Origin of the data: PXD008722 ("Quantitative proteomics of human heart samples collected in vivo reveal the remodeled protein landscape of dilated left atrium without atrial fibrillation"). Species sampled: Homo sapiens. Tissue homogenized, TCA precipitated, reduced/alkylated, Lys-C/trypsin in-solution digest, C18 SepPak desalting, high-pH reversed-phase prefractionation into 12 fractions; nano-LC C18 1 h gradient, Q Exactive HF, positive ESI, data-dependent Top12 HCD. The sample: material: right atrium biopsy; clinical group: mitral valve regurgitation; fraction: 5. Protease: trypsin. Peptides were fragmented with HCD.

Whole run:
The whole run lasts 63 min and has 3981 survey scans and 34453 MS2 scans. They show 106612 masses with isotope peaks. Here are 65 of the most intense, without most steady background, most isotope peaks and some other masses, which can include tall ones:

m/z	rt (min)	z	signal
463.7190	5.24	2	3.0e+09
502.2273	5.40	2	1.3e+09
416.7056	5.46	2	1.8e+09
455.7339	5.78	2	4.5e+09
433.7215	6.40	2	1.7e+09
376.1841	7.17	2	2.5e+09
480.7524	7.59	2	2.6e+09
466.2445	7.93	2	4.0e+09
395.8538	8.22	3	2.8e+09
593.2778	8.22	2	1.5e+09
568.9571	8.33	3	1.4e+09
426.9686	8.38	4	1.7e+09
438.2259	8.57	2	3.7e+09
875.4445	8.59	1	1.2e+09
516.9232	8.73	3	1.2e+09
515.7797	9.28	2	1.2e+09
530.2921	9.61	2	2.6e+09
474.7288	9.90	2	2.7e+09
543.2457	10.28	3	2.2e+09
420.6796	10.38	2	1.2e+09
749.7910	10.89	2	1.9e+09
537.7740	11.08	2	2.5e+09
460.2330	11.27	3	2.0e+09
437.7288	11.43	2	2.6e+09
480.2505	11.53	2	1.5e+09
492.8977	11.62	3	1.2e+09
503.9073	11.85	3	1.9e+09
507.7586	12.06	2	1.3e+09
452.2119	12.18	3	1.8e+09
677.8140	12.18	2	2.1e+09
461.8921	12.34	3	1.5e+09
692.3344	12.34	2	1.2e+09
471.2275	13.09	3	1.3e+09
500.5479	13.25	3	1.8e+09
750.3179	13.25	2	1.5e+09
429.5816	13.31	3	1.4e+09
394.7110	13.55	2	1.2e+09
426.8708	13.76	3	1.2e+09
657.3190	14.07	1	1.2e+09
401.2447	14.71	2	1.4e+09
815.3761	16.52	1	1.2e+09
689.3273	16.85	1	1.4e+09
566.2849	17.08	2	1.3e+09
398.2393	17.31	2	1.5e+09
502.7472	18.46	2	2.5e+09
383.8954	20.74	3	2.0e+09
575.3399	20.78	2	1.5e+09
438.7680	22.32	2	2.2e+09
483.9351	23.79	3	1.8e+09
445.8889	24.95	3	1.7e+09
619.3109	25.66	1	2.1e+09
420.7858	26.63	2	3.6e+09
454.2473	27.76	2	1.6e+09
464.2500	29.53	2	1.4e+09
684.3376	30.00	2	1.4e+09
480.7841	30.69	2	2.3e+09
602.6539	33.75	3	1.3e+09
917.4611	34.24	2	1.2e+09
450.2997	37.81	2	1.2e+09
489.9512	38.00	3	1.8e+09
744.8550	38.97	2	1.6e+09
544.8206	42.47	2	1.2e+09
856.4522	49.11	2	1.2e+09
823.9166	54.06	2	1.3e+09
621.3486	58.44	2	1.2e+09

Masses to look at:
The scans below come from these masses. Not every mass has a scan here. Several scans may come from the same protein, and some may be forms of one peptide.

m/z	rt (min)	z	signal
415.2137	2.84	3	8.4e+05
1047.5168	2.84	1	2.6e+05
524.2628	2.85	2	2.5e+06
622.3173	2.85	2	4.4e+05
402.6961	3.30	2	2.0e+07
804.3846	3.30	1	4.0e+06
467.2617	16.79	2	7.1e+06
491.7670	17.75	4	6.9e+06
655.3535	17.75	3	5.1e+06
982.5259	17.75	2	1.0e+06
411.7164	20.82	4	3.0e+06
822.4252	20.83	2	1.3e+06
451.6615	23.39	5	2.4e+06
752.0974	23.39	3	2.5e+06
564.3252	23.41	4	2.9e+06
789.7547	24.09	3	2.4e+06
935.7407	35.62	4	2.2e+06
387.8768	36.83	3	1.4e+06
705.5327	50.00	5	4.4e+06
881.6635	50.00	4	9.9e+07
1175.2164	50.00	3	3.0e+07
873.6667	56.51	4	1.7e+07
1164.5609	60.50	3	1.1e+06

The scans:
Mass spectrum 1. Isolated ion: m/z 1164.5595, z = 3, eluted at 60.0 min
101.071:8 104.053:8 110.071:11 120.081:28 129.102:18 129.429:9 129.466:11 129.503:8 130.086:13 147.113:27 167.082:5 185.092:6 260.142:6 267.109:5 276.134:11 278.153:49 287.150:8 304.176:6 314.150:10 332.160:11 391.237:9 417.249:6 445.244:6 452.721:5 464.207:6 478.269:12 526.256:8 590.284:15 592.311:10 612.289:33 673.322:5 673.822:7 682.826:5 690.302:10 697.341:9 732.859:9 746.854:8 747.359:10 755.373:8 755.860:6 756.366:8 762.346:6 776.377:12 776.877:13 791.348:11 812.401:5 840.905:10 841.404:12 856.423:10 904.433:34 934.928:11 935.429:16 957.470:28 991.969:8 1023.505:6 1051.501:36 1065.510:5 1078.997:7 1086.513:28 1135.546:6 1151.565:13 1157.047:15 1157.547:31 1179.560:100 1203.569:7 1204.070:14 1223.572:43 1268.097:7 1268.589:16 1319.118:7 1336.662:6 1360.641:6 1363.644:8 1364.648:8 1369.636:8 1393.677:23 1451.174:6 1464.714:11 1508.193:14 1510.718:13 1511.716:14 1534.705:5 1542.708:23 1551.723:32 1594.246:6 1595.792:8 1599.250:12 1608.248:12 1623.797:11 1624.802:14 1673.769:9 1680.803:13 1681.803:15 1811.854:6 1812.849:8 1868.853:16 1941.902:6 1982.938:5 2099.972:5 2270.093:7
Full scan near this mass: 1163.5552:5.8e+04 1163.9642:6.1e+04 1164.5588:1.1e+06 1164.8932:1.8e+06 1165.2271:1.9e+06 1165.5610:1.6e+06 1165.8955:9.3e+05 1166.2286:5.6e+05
Leading candidate: FRC(+57.02)PETLFQPSFIGMESAGIHETTYNSIMK
Assignment confidence: fairly confident, 90%
Labelled peaks: y1 (147.113), y2 (278.153), y3 (391.237), y4 (478.269), y5 (592.311), y6 (755.373), y7 (856.423), y8 (957.470), y9 (1086.513), y10 (1223.572), y10(2+) (612.289), y11 (1336.662), y12 (1393.677), y12(2+) (697.341), y13 (1464.714), y13(2+) (732.859), y14(2+) (776.377), y17 (1868.853), y17(2+) (934.928), y21(2+) (1157.047), b2 (304.176), b3 (464.207), b5 (690.302), b6 (791.348), b7 (904.433), b7(2+) (452.721), b8 (1051.501), b8(2+) (526.256), b9 (1179.560), b9(2+) (590.284), b11 (1363.644), b12 (1510.718), b12(2+) (755.860), b13 (1623.797), b13(2+) (812.401), b14 (1680.803), b14(2+) (840.905), b15 (1811.854), b21(2+) (1203.569), b22(2+) (1268.097), y1-H2O (129.102), y1-NH3 (130.086), y2-H2O (260.142), y14-NH3 (1534.705), b2-NH3 (287.150), b11-H2O(2+) (673.322), b12-H2O(2+) (746.854), b27-NH3(2+) (1542.708), b28-NH3(2+) (1599.250), a8 (1023.505), a9 (1151.565), a13 (1595.792), internal PS-H2O (167.082), internal PS (185.092), internal HE (267.109), internal FQ (276.134), internal PSF-H2O (314.150), internal PSF (332.160), internal PSFI (445.244), imm Q (101.071), imm M (104.053), imm H (110.071), imm F (120.081), b11-H2O(2+) M+1 (673.822), b12-H2O(2+) M+1 (747.359), b12(2+) M+1 (756.366), y14(2+) M+1 (776.877), b14(2+) M+1 (841.404), y17(2+) M+1 (935.429), y21(2+) M+1 (1157.547), b21(2+) M+1 (1204.070), b22(2+) M+1 (1268.589), b11 M+1 (1364.648), b12 M+1 (1511.716), b13 M+1 (1624.802), b14 M+1 (1681.803), b15 M+1 (1812.849)

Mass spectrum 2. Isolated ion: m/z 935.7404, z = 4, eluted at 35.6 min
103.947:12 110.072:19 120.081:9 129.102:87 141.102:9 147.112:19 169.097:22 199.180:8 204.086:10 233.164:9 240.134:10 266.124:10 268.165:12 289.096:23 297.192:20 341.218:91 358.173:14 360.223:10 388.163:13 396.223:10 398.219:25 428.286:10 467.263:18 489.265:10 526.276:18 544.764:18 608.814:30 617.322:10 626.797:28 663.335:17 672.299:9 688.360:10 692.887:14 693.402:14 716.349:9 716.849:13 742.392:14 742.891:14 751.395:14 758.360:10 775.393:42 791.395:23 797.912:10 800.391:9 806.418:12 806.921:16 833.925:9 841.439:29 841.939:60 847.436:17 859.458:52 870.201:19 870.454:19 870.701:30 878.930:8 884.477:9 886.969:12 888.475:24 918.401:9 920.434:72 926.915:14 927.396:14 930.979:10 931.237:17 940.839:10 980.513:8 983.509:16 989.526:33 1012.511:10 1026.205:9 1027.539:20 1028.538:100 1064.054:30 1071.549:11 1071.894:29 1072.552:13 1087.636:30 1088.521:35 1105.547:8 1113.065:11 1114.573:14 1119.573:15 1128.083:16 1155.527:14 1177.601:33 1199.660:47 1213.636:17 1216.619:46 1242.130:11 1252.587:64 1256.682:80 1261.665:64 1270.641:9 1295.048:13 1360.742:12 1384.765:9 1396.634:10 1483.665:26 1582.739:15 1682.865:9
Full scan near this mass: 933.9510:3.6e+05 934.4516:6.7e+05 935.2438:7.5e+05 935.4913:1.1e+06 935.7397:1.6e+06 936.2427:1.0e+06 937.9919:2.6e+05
Leading candidate: LFHQHQEPAKPAVQAPWSTAEKGPLTISAQENVK isolated at M+2
Assignment confidence: confident, 99%
Labelled peaks: y1 (147.112), y3 (360.223), y4 (489.265), y5 (617.322), y6 (688.360), y7 (775.393), y8 (888.475), y9 (989.526), y11 (1199.660), y12 (1256.682), y13 (1384.765), y13(2+) (692.887), y17(2+) (886.969), y19(2+) (1028.538), y20(2+) (1064.054), y21(2+) (1128.083), y24(2+) (1261.665), y24(3+) (841.439), y30(3+) (1071.549), y32(4+) (870.201), b3 (398.219), b4 (526.276), b5 (663.335), b6 (791.395), b7 (920.434), b9 (1088.521), b9(2+) (544.764), b10 (1216.619), b10(2+) (608.814), b13(2+) (742.392), b14(2+) (806.418), b15 (1682.865), b15(2+) (841.939), b17(2+) (983.509), b20(2+) (1113.065), y1-H2O (129.102), y7-NH3 (758.360), y21-NH3(2+) (1119.573), b14-NH3(2+) (797.912), a2 (233.164), precursor-NH3(4+) (930.979), internal PA-CO (141.102), internal PA (169.097), internal HQ (266.124), internal PAV (268.165), internal PAK (297.192), internal PAVQ (396.223), internal PAVQA (467.263), internal PWSTAE (672.299), imm H (110.072), imm F (120.081), b13(2+) M+1 (742.891), b14(2+) M+1 (806.921), y32(4+) M+1 (870.454), y32(4+) M+2 (870.701), precursor-NH3(4+) M+1 (931.237)

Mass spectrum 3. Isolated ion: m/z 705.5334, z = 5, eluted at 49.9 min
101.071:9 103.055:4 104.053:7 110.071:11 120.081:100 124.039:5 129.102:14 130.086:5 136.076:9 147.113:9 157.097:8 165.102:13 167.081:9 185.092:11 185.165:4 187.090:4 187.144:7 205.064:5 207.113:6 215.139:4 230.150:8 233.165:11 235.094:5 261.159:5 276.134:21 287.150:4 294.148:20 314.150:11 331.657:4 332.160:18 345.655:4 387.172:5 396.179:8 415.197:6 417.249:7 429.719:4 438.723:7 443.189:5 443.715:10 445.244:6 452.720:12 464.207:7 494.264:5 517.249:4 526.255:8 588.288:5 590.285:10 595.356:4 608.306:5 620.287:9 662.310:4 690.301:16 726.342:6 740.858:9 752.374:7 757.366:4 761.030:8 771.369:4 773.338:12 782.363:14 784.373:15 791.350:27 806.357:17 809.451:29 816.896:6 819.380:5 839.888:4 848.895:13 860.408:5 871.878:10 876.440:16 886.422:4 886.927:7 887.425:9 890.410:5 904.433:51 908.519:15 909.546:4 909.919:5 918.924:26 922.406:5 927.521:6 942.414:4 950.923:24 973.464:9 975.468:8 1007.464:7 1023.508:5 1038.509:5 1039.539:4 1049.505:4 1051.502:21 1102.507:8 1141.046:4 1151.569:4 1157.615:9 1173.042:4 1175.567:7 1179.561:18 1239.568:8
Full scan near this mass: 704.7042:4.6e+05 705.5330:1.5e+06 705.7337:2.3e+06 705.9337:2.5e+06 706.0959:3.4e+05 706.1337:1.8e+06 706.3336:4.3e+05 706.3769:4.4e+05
Compared with scan 1, the neutral mass is about 31.97 Da heavier. Recurring here: scan 1's b6, b7, b7(2+), b8, b8(2+), b9, b9(2+) and y1. Shifted by that mass, divided by the ion's charge: that scan's y17(2+) to 950.923, y21(2+) to 1173.042.
Leading candidate: FRC(+57.02)PETLFQPSFIGM(+15.99)ESAGIHETTYNSIM(+15.99)K
Assignment confidence: confident, 99%
Labelled peaks: y1 (147.113), y2 (294.148), y4 (494.264), y5 (608.306), y6 (771.369), y8 (973.464), y9 (1102.507), y10 (1239.568), y10(2+) (620.287), y13(2+) (740.858), y14(2+) (784.373), y15(2+) (848.895), y16(2+) (922.406), y17(2+) (950.923), y18(2+) (1007.464), y21(2+) (1173.042), y21(3+) (782.363), b3 (464.207), b5 (690.301), b5(2+) (345.655), b6 (791.350), b6(2+) (396.179), b7 (904.433), b7(2+) (452.720), b8 (1051.502), b8(2+) (526.255), b9 (1179.561), b9(2+) (590.285), y1-H2O (129.102), y1-NH3 (130.086), y2-CH4SO (230.150), y9-CH4SO (1038.509), y10-CH4SO (1175.567), y10-CH4SO(2+) (588.288), y14-CH4SO(2+) (752.374), y15-CH4SO(2+) (816.896), y15-H2O(2+) (839.888), y16-CH4SO(2+) (890.410), y17-CH4SO(2+) (918.924), y17-NH3(2+) (942.414), y18-CH4SO(2+) (975.468), y21-CH4SO(2+) (1141.046), b2-NH3 (287.150), b6-H2O (773.338), b6-H2O(2+) (387.172), b7-H2O (886.422), b7-H2O(2+) (443.715), b8-H2O(2+) (517.249), a5 (662.310), a7 (876.440), a8 (1023.508), a9 (1151.569), internal PS-CO (157.097), internal PS-H2O (167.081), internal PS (185.092), internal TL-CO (187.144), internal GM(+15.99) (205.064), internal TL (215.139), internal LF-CO (233.165), internal LF (261.159), internal FQ (276.134), internal PSF-H2O (314.150), internal PSF (332.160), internal PSFI (445.244), imm Q (101.071), imm M (104.053), imm H (110.071), imm F (120.081), imm Y (136.076)

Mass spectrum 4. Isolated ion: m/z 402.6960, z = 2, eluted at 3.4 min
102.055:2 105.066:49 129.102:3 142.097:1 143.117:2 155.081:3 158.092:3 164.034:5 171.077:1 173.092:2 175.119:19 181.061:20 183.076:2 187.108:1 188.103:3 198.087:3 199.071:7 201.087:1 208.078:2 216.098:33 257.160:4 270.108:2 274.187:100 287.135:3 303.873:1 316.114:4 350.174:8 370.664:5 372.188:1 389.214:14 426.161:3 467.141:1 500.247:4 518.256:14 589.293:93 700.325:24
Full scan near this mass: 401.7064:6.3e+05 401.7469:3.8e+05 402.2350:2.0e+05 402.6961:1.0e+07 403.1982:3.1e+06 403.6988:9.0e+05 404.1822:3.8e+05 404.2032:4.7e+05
Leading candidate: SQAEDVR
Assignment confidence: confident, 99%
Labelled peaks: y1 (175.119), y2 (274.187), y3 (389.214), y4 (518.256), y5 (589.293), b2 (216.098), b3 (287.135), y1-NH3 (158.092), y2-NH3 (257.160), y3-NH3 (372.188), y4-H2O (500.247), y6-NH3 (700.325), y6-H2O(2+) (350.174), b2-H2O (198.087), b2-NH3 (199.071), b3-NH3 (270.108), a2 (188.103), internal AE-CO (173.092), internal AE-H2O (183.076), internal AE (201.087), internal AED (316.114), imm E (102.055)

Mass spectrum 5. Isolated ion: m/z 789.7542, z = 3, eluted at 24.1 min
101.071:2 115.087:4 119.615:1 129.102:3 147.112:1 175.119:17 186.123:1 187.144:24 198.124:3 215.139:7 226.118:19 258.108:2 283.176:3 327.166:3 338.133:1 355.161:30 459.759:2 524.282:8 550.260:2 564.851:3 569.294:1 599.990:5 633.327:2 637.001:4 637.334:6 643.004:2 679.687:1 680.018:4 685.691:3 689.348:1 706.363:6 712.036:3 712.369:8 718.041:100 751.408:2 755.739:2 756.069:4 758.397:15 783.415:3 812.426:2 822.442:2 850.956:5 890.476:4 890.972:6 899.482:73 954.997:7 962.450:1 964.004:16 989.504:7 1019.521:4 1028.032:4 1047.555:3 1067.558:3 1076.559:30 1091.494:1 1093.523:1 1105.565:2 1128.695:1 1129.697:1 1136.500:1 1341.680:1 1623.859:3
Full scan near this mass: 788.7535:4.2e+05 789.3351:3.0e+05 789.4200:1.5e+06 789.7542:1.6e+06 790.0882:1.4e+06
Leading candidate: TLPQEPGKPQKDEVLRYPDR isolated at M+1
Assignment confidence: confident, 99%
Labelled peaks: y1 (175.119), y4 (550.260), y5 (706.363), y7(2+) (459.759), y8 (1047.555), y8(2+) (524.282), y12(2+) (758.397), y13(2+) (822.442), y14(2+) (850.956), y15(2+) (899.482), y16(2+) (964.004), y17(2+) (1028.032), y17(3+) (685.691), y18(3+) (718.041), y19(3+) (755.739), b2 (215.139), b5 (569.294), y10-NH3(2+) (637.334), y15-H2O(2+) (890.476), y15-NH3(2+) (890.972), y16-H2O(2+) (954.997), y17-NH3(2+) (1019.521), y18-H2O(2+) (1067.558), a2 (187.144), precursor-H2O(3+) (783.415), internal GK (186.123), internal PQ-CO (198.124), internal PQ (226.118), internal QE (258.108), internal PGK (283.176), internal PQE (355.161), imm Q (101.071), y19(3+) M+1 (756.069)

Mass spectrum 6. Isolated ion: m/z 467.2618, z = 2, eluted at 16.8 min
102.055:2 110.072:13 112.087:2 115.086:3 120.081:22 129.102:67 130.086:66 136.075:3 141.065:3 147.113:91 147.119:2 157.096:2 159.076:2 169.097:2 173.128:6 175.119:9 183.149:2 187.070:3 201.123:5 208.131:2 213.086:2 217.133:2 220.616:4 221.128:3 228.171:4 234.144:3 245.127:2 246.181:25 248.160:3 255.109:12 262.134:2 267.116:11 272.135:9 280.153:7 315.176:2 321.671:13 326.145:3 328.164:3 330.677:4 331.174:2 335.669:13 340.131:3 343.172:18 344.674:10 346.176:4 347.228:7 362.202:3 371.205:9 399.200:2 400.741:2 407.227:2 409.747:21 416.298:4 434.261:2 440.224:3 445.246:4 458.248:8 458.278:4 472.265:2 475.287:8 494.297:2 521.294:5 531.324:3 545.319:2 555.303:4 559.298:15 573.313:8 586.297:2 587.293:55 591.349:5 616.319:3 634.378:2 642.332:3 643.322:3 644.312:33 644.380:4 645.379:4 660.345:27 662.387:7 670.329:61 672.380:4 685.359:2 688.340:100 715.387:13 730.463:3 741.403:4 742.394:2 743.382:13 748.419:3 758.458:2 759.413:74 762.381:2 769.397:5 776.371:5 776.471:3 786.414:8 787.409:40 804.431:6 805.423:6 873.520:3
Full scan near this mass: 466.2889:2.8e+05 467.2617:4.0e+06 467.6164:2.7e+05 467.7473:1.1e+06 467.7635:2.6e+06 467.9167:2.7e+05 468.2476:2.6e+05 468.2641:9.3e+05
Leading candidate: DRAPFTVK
Assignment confidence: confident, 99%
Labelled peaks: y1 (147.113), y2 (246.181), y3 (347.228), y4 (494.297), y5 (591.349), y6 (662.387), y7(2+) (409.747), b2 (272.135), b3 (343.172), b4 (440.224), b4(2+) (220.616), b5 (587.293), b6 (688.340), b6(2+) (344.674), b7 (787.409), y1-H2O (129.102), y1-NH3 (130.086), y2-H2O (228.171), y6-H2O (644.380), y7-H2O(2+) (400.741), b2-NH3 (255.109), b3-NH3 (326.145), b6-H2O (670.329), b6-H2O(2+) (335.669), b7-H2O (769.397), a3 (315.176), a5 (559.298), a6 (660.345), a7 (759.413), internal AP (169.097), internal TV-CO (173.128), internal TV (201.123), internal PF-CO (217.133), internal PF (245.127), internal PFT-H2O (328.164), internal PFT (346.176), internal PFTV (445.246), internal RAPF (472.265), imm R-NH3 (112.087), imm F (120.081)

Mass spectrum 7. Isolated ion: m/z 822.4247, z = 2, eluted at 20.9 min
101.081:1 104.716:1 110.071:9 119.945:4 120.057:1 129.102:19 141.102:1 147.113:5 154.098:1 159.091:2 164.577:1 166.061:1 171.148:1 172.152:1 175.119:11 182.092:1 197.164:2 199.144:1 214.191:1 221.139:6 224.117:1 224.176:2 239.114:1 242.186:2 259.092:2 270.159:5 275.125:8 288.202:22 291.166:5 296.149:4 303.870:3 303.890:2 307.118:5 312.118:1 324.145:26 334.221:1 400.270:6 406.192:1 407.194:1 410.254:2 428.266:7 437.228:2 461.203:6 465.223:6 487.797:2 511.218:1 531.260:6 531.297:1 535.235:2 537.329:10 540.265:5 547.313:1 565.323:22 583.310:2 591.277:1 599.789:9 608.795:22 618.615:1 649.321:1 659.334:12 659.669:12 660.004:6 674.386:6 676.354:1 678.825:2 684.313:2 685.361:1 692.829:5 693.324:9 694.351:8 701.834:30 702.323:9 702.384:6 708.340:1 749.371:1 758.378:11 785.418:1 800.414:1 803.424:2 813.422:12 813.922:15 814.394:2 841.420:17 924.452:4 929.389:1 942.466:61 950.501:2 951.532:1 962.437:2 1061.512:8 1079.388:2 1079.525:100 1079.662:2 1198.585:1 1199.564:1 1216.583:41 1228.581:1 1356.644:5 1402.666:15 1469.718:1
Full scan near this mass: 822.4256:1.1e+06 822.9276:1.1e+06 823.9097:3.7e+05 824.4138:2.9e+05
Leading candidate: KIWHHTFYNELR
Assignment confidence: confident, 99%
Labelled peaks: y1 (175.119), y2 (288.202), y5 (694.351), y6 (841.420), y7 (942.466), y8 (1079.525), y8(2+) (540.265), y9 (1216.583), y9(2+) (608.795), y10 (1402.666), y10(2+) (701.834), y11(2+) (758.378), b2 (242.186), b3 (428.266), b4 (565.323), b5 (702.384), b6 (803.424), b7 (950.501), b10 (1356.644), b10(2+) (678.825), b11 (1469.718), y7-H2O (924.452), y8-H2O (1061.512), y8-H2O(2+) (531.260), y9-NH3 (1199.564), y9-H2O(2+) (599.789), y10-H2O(2+) (692.829), y10-NH3(2+) (693.324), y11-H2O(2+) (749.371), b2-H2O (224.176), b3-H2O (410.254), b4-H2O (547.313), b5-NH3 (685.361), b6-H2O (785.418), a2 (214.191), a3 (400.270), a4 (537.329), a5 (674.386), precursor-H2O(2+) (813.422), internal HT (239.114), internal HH (275.125), internal WH-CO (296.149), internal WH (324.145), internal IWH (437.228), internal WHH (461.203), imm H (110.071), imm W (159.091), precursor-H2O(2+) M+1 (813.922)

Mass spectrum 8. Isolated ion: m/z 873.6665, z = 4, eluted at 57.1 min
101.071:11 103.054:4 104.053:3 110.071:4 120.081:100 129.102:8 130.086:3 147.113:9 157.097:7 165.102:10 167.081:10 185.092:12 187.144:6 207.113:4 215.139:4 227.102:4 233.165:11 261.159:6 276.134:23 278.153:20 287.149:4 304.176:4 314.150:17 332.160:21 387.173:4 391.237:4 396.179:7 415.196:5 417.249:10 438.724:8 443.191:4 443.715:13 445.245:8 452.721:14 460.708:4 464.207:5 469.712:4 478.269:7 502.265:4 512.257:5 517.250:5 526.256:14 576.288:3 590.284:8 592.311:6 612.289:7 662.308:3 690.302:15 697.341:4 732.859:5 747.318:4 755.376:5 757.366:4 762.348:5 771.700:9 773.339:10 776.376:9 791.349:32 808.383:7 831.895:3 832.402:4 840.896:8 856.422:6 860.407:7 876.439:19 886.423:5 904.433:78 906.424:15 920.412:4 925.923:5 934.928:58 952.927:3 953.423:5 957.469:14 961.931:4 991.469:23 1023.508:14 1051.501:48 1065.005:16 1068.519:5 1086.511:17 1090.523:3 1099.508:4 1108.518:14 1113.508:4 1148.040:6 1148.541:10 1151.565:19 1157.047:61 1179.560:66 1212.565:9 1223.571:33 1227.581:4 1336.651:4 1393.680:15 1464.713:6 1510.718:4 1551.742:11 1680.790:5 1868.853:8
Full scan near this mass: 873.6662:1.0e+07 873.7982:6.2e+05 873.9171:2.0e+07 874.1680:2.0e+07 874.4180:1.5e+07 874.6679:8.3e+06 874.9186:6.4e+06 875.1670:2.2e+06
Same neutral mass as scan 1, at another charge, but 3 min earlier. Shared peaks include scan 1's y12, y12(2+), y13, y13(2+), y14(2+), y17, y17(2+) and y21(2+).
Leading candidate: FRC(+57.02)PETLFQPSFIGMESAGIHETTYNSIMK
Assignment confidence: confident, 99%
Labelled peaks: y1 (147.113), y2 (278.153), y3 (391.237), y4 (478.269), y5 (592.311), y6 (755.376), y7 (856.422), y8 (957.469), y9 (1086.511), y10 (1223.571), y10(2+) (612.289), y11 (1336.651), y12 (1393.680), y12(2+) (697.341), y13 (1464.713), y13(2+) (732.859), y14 (1551.742), y14(2+) (776.376), y15(2+) (840.896), y17 (1868.853), y17(2+) (934.928), y18(2+) (991.469), y19(2+) (1065.005), y20(2+) (1108.518), y21(2+) (1157.047), y21(3+) (771.700), b2 (304.176), b3 (464.207), b5 (690.302), b6 (791.349), b6(2+) (396.179), b7 (904.433), b7(2+) (452.721), b8 (1051.501), b8(2+) (526.256), b9 (1179.560), b9(2+) (590.284), b12 (1510.718), b15(2+) (906.424), y1-H2O (129.102), y1-NH3 (130.086), y17-H2O(2+) (925.923), y20-H2O(2+) (1099.508), y21-H2O(2+) (1148.040), y21-NH3(2+) (1148.541), y22-NH3(2+) (1212.565), b2-NH3 (287.149), b6-H2O (773.339), b6-H2O(2+) (387.173), b7-H2O (886.423), b7-H2O(2+) (443.715), b8-H2O(2+) (517.250), b14-NH3(2+) (832.402), a5 (662.308), a7 (876.439), a8 (1023.508), a9 (1151.565), internal PS-CO (157.097), internal PS-H2O (167.081), internal PS (185.092), internal TL-CO (187.144), internal TL (215.139), internal PE (227.102), internal LF-CO (233.165), internal LF (261.159), internal FQ (276.134), internal PSF-H2O (314.150), internal PSF (332.160), internal PSFI (445.245), internal PSFIG (502.265), imm Q (101.071), imm M (104.053), imm H (110.071), imm F (120.081)

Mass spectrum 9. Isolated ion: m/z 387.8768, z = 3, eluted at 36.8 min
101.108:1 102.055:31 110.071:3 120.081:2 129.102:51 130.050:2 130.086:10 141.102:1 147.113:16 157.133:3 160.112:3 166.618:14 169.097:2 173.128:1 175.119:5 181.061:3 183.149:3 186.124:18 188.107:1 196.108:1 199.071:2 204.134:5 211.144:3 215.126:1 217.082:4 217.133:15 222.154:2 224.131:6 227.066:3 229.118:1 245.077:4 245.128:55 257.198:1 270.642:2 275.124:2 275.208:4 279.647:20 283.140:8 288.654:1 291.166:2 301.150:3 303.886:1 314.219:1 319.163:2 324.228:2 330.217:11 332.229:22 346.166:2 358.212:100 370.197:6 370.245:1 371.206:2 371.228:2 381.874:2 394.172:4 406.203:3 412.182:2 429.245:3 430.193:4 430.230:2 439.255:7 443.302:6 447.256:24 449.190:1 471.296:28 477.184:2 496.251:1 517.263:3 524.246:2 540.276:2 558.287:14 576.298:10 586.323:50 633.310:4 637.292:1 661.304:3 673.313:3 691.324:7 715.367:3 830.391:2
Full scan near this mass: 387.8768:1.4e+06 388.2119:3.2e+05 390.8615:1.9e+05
Leading candidate: EVFIPQ(+0.98)DGKK
Assignment confidence: confident, 99%
Labelled peaks: y1 (147.113), y2 (275.208), y3 (332.229), y3(2+) (166.618), y4 (447.256), y4(2+) (224.131), y5 (576.298), y5(2+) (288.654), b2 (229.118), b5 (586.323), b6 (715.367), b7 (830.391), y1-H2O (129.102), y1-NH3 (130.086), y2-H2O (257.198), y3-H2O (314.219), y4-H2O (429.245), y4-NH3 (430.230), y4-H2O(2+) (215.126), y5-H2O (558.287), y5-H2O(2+) (279.647), a1 (102.055), precursor-H2O(3+) (381.874), internal DGK (301.150), internal FIP (358.212), internal Q(+0.98)DGK (430.193), imm K (101.108), imm F (120.081)

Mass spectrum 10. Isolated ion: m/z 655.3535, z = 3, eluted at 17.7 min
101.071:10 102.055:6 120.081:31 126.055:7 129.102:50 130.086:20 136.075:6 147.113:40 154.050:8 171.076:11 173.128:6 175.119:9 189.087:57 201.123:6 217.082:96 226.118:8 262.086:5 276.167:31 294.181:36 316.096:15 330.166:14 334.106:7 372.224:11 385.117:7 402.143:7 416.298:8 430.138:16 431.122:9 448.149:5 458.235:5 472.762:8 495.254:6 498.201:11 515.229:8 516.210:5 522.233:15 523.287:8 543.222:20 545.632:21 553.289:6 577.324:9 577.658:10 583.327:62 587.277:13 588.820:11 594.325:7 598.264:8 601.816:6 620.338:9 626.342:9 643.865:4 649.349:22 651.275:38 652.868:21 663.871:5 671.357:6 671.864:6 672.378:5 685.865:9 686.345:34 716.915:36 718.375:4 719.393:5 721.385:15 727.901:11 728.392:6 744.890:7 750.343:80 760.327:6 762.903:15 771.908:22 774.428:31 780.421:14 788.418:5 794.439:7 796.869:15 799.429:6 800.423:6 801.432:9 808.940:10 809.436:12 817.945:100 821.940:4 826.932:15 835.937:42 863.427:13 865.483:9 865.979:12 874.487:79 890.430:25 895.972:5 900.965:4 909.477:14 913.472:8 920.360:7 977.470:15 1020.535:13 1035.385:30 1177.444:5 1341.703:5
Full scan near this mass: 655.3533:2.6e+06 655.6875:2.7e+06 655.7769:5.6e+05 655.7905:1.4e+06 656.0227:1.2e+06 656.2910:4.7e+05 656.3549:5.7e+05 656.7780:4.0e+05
Leading candidate: SELSDKKRPETVATQFK
Assignment confidence: confident, 99%
Labelled peaks: y1 (147.113), y2 (294.181), y4 (523.287), y5 (594.325), y7 (794.439), y9 (1020.535), y10(2+) (588.820), y11(2+) (652.868), y12(2+) (716.915), y13(2+) (774.428), y14(2+) (817.945), y14(3+) (545.632), y15(2+) (874.487), y15(3+) (583.327), y16(3+) (626.342), b2 (217.082), b3 (330.166), b7 (788.418), b8(2+) (472.762), b12(2+) (685.865), b13(2+) (721.385), b14(2+) (771.908), b15(2+) (835.937), b16(2+) (909.477), y1-H2O (129.102), y1-NH3 (130.086), y11-H2O(2+) (643.865), y14-H2O(2+) (808.940), y14-NH3(2+) (809.436), y15-H2O(2+) (865.483), y15-NH3(2+) (865.979), b14-H2O(2+) (762.903), b15-H2O(2+) (826.932), b16-NH3(2+) (900.965), a2 (189.087), precursor-H2O(3+) (649.349), internal LS-CO (173.128), internal LS (201.123), internal DKK (372.224), imm Q (101.071), imm E (102.055), imm F (120.081)

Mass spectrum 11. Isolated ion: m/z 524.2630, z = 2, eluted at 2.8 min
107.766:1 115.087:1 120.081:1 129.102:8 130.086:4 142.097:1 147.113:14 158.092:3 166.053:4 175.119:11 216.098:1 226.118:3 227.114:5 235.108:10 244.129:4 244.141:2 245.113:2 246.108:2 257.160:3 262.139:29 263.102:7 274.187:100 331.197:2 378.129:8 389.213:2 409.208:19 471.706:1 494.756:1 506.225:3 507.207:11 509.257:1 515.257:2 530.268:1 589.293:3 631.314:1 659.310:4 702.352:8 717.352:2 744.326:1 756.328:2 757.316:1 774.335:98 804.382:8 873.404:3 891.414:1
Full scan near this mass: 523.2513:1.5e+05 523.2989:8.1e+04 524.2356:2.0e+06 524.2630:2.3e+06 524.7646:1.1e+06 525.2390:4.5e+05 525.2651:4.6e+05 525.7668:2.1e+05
Against scan 4, the neutral mass is about 243.13 Da heavier. Recurring here: that scan's y1, y2, y3 and y5. Shifted by that mass: scan 4's b3 to 530.268 (b5 here).
Leading candidate: SRSQAEDVR
Assignment confidence: confident, 99%
Labelled peaks: y1 (175.119), y2 (274.187), y3 (389.213), y5 (589.293), y6 (717.352), y7 (804.382), b2 (244.141), b5 (530.268), b6 (659.310), b7 (774.335), b8 (873.404), y1-NH3 (158.092), y2-NH3 (257.160), b2-NH3 (227.114), b7-H2O (756.328), b7-NH3 (757.316), a6 (631.314), precursor-H2O(2+) (515.257), internal SQ (216.098)

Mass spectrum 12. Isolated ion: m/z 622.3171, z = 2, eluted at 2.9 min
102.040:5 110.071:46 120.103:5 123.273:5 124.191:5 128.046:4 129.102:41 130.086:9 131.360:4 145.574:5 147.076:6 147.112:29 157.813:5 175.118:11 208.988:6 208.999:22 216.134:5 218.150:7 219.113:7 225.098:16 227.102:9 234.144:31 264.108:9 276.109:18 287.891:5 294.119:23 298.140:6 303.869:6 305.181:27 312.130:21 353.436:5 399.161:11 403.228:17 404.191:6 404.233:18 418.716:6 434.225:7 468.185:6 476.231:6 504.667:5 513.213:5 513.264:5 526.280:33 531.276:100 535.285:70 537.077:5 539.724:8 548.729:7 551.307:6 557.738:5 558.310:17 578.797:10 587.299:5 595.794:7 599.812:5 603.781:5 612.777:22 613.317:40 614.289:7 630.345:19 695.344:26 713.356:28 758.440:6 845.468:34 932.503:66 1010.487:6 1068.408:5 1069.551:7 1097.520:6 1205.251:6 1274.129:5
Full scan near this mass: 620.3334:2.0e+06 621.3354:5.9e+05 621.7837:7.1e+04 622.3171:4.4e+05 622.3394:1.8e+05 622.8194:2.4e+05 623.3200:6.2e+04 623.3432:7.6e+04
Leading candidate: SSHSSKVPEASK
Assignment confidence: confident, 99%
Labelled peaks: y1 (147.112), y2 (234.144), y3 (305.181), y4 (434.225), y5 (531.276), y6 (630.345), y7 (758.440), y8 (845.468), y9 (932.503), y10(2+) (535.285), y11(2+) (578.797), b3 (312.130), b4 (399.161), b6 (614.289), b7 (713.356), b10 (1010.487), b11 (1097.520), y1-H2O (129.102), y1-NH3 (130.086), y2-H2O (216.134), y5-H2O (513.264), y10-H2O(2+) (526.280), b3-H2O (294.119), b5-H2O (468.185), b7-H2O (695.344), a2 (147.076), precursor-H2O(2+) (613.317), internal SH (225.098), internal PE (227.102), internal PEA (298.140), imm H (110.071)

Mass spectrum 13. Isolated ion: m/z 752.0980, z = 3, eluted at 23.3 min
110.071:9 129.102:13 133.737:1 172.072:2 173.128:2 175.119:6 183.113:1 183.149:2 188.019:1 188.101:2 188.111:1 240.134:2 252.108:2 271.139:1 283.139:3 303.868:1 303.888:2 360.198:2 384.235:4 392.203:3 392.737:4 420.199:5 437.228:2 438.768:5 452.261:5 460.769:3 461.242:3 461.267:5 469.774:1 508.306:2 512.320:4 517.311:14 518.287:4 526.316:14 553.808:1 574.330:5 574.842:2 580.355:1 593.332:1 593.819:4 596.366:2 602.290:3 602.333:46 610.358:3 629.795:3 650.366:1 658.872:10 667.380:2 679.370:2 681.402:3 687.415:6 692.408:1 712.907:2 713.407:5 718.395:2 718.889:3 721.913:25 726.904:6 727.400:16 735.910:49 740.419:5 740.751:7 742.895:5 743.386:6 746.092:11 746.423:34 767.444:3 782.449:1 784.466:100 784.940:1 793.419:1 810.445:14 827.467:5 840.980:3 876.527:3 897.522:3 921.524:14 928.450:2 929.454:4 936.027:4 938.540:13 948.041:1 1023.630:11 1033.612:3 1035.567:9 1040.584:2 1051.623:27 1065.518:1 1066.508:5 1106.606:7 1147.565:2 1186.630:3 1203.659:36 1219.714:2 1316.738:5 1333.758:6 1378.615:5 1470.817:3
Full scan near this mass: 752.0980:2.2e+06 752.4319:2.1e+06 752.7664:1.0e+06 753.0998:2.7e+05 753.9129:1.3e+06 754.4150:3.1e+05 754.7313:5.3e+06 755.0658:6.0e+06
Leading candidate: QVRPVTEKLPANHPLLTGQR
Assignment confidence: confident, 98%
Labelled peaks: y1 (175.119), y3 (360.198), y4 (461.242), y5 (574.330), y6 (687.415), y7 (784.466), y7(2+) (392.737), y8 (921.524), y8(2+) (461.267), y9 (1035.567), y9(2+) (518.287), y10 (1106.606), y10(2+) (553.808), y11 (1203.659), y11(2+) (602.333), y12 (1316.738), y12(2+) (658.872), y17(2+) (936.027), b3 (384.235), b5 (580.355), b6 (681.402), b7 (810.445), b8 (938.540), b8(2+) (469.774), b9 (1051.623), b9(2+) (526.316), b10(2+) (574.842), b11 (1219.714), b11(2+) (610.358), b12 (1333.758), b12(2+) (667.380), b13 (1470.817), b13(2+) (735.910), b15(2+) (840.980), b16(2+) (897.522), b17(2+) (948.041), b19(2+) (1040.584), y7-NH3 (767.444), y8-H2O(2+) (452.261), y11-NH3 (1186.630), y11-H2O(2+) (593.332), y11-NH3(2+) (593.819), y12-NH3(2+) (650.366), b7-NH3 (793.419), b8-H2O(2+) (460.769), b9-H2O (1033.612), b9-H2O(2+) (517.311), b13-H2O(2+) (726.904), b13-NH3(2+) (727.400), a7 (782.449), a9 (1023.630), precursor-H2O(3+) (746.092), precursor-NH3(3+) (746.423), internal NH (252.108), internal PAN (283.139), internal PANH (420.199), imm H (110.071)

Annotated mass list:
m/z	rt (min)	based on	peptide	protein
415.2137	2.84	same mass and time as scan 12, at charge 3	SSHSSKVPEASK	MAP1A
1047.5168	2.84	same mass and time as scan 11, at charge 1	SRSQAEDVR	IDH3B
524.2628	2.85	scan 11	SRSQAEDVR	IDH3B
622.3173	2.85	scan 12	SSHSSKVPEASK	MAP1A
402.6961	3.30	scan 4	SQAEDVR	IDH3B
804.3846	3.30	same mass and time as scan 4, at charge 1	SQAEDVR	IDH3B
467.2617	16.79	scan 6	DRAPFTVK	VPS13C
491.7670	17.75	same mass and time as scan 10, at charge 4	SELSDKKRPETVATQFK	MYO1C
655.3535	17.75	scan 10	SELSDKKRPETVATQFK	MYO1C
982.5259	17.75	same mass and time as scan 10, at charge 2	SELSDKKRPETVATQFK	MYO1C
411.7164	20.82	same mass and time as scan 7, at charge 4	KIWHHTFYNELR	ACTC1 (or a close relative)
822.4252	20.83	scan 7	KIWHHTFYNELR	ACTC1 (or a close relative)
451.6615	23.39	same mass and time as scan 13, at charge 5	QVRPVTEKLPANHPLLTGQR	ATP6V1A
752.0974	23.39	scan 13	QVRPVTEKLPANHPLLTGQR	ATP6V1A
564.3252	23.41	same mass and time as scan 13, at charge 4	QVRPVTEKLPANHPLLTGQR	ATP6V1A
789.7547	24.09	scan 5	TLPQEPGKPQKDEVLRYPDR isolated at M+1	MAP1A
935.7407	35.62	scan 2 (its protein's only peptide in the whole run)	LFHQHQEPAKPAVQAPWSTAEKGPLTISAQENVK isolated at M+2	ITSN1 (rests on one peptide)
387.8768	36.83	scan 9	EVFIPQ(+0.98)DGKK	CARS1
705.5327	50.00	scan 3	FRC(+57.02)PETLFQPSFIGM(+15.99)ESAGIHETTYNSIM(+15.99)K	ACTC1 (or a close relative)
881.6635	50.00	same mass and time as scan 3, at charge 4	FRC(+57.02)PETLFQPSFIGM(+15.99)ESAGIHETTYNSIM(+15.99)K	ACTC1 (or a close relative)
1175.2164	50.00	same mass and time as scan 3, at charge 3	FRC(+57.02)PETLFQPSFIGM(+15.99)ESAGIHETTYNSIM(+15.99)K	ACTC1 (or a close relative)
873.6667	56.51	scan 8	FRC(+57.02)PETLFQPSFIGMESAGIHETTYNSIMK	ACTC1 (or a close relative)
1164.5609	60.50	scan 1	FRC(+57.02)PETLFQPSFIGMESAGIHETTYNSIMK	ACTC1 (or a close relative)

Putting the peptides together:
- Scans 1, 3, 7 and 8: 2 peptides of Actin, alpha cardiac muscle 1 (ACTC1, P68032). These scans cover residues 86-97 and 257-286 of its 377 residues. Each could also come from a close relative.
- Scans 4 and 11: 2 peptides of Isocitrate dehydrogenase [NAD] subunit beta, mitochondrial (IDH3B, O43837). These scans cover residues 36-44 of its 385 residues.
- Scans 5 and 12: 2 peptides of Microtubule-associated protein 1A (MAP1A, P78559). These scans cover residues 1124-1143 and 1928-1939 of its 2803 residues.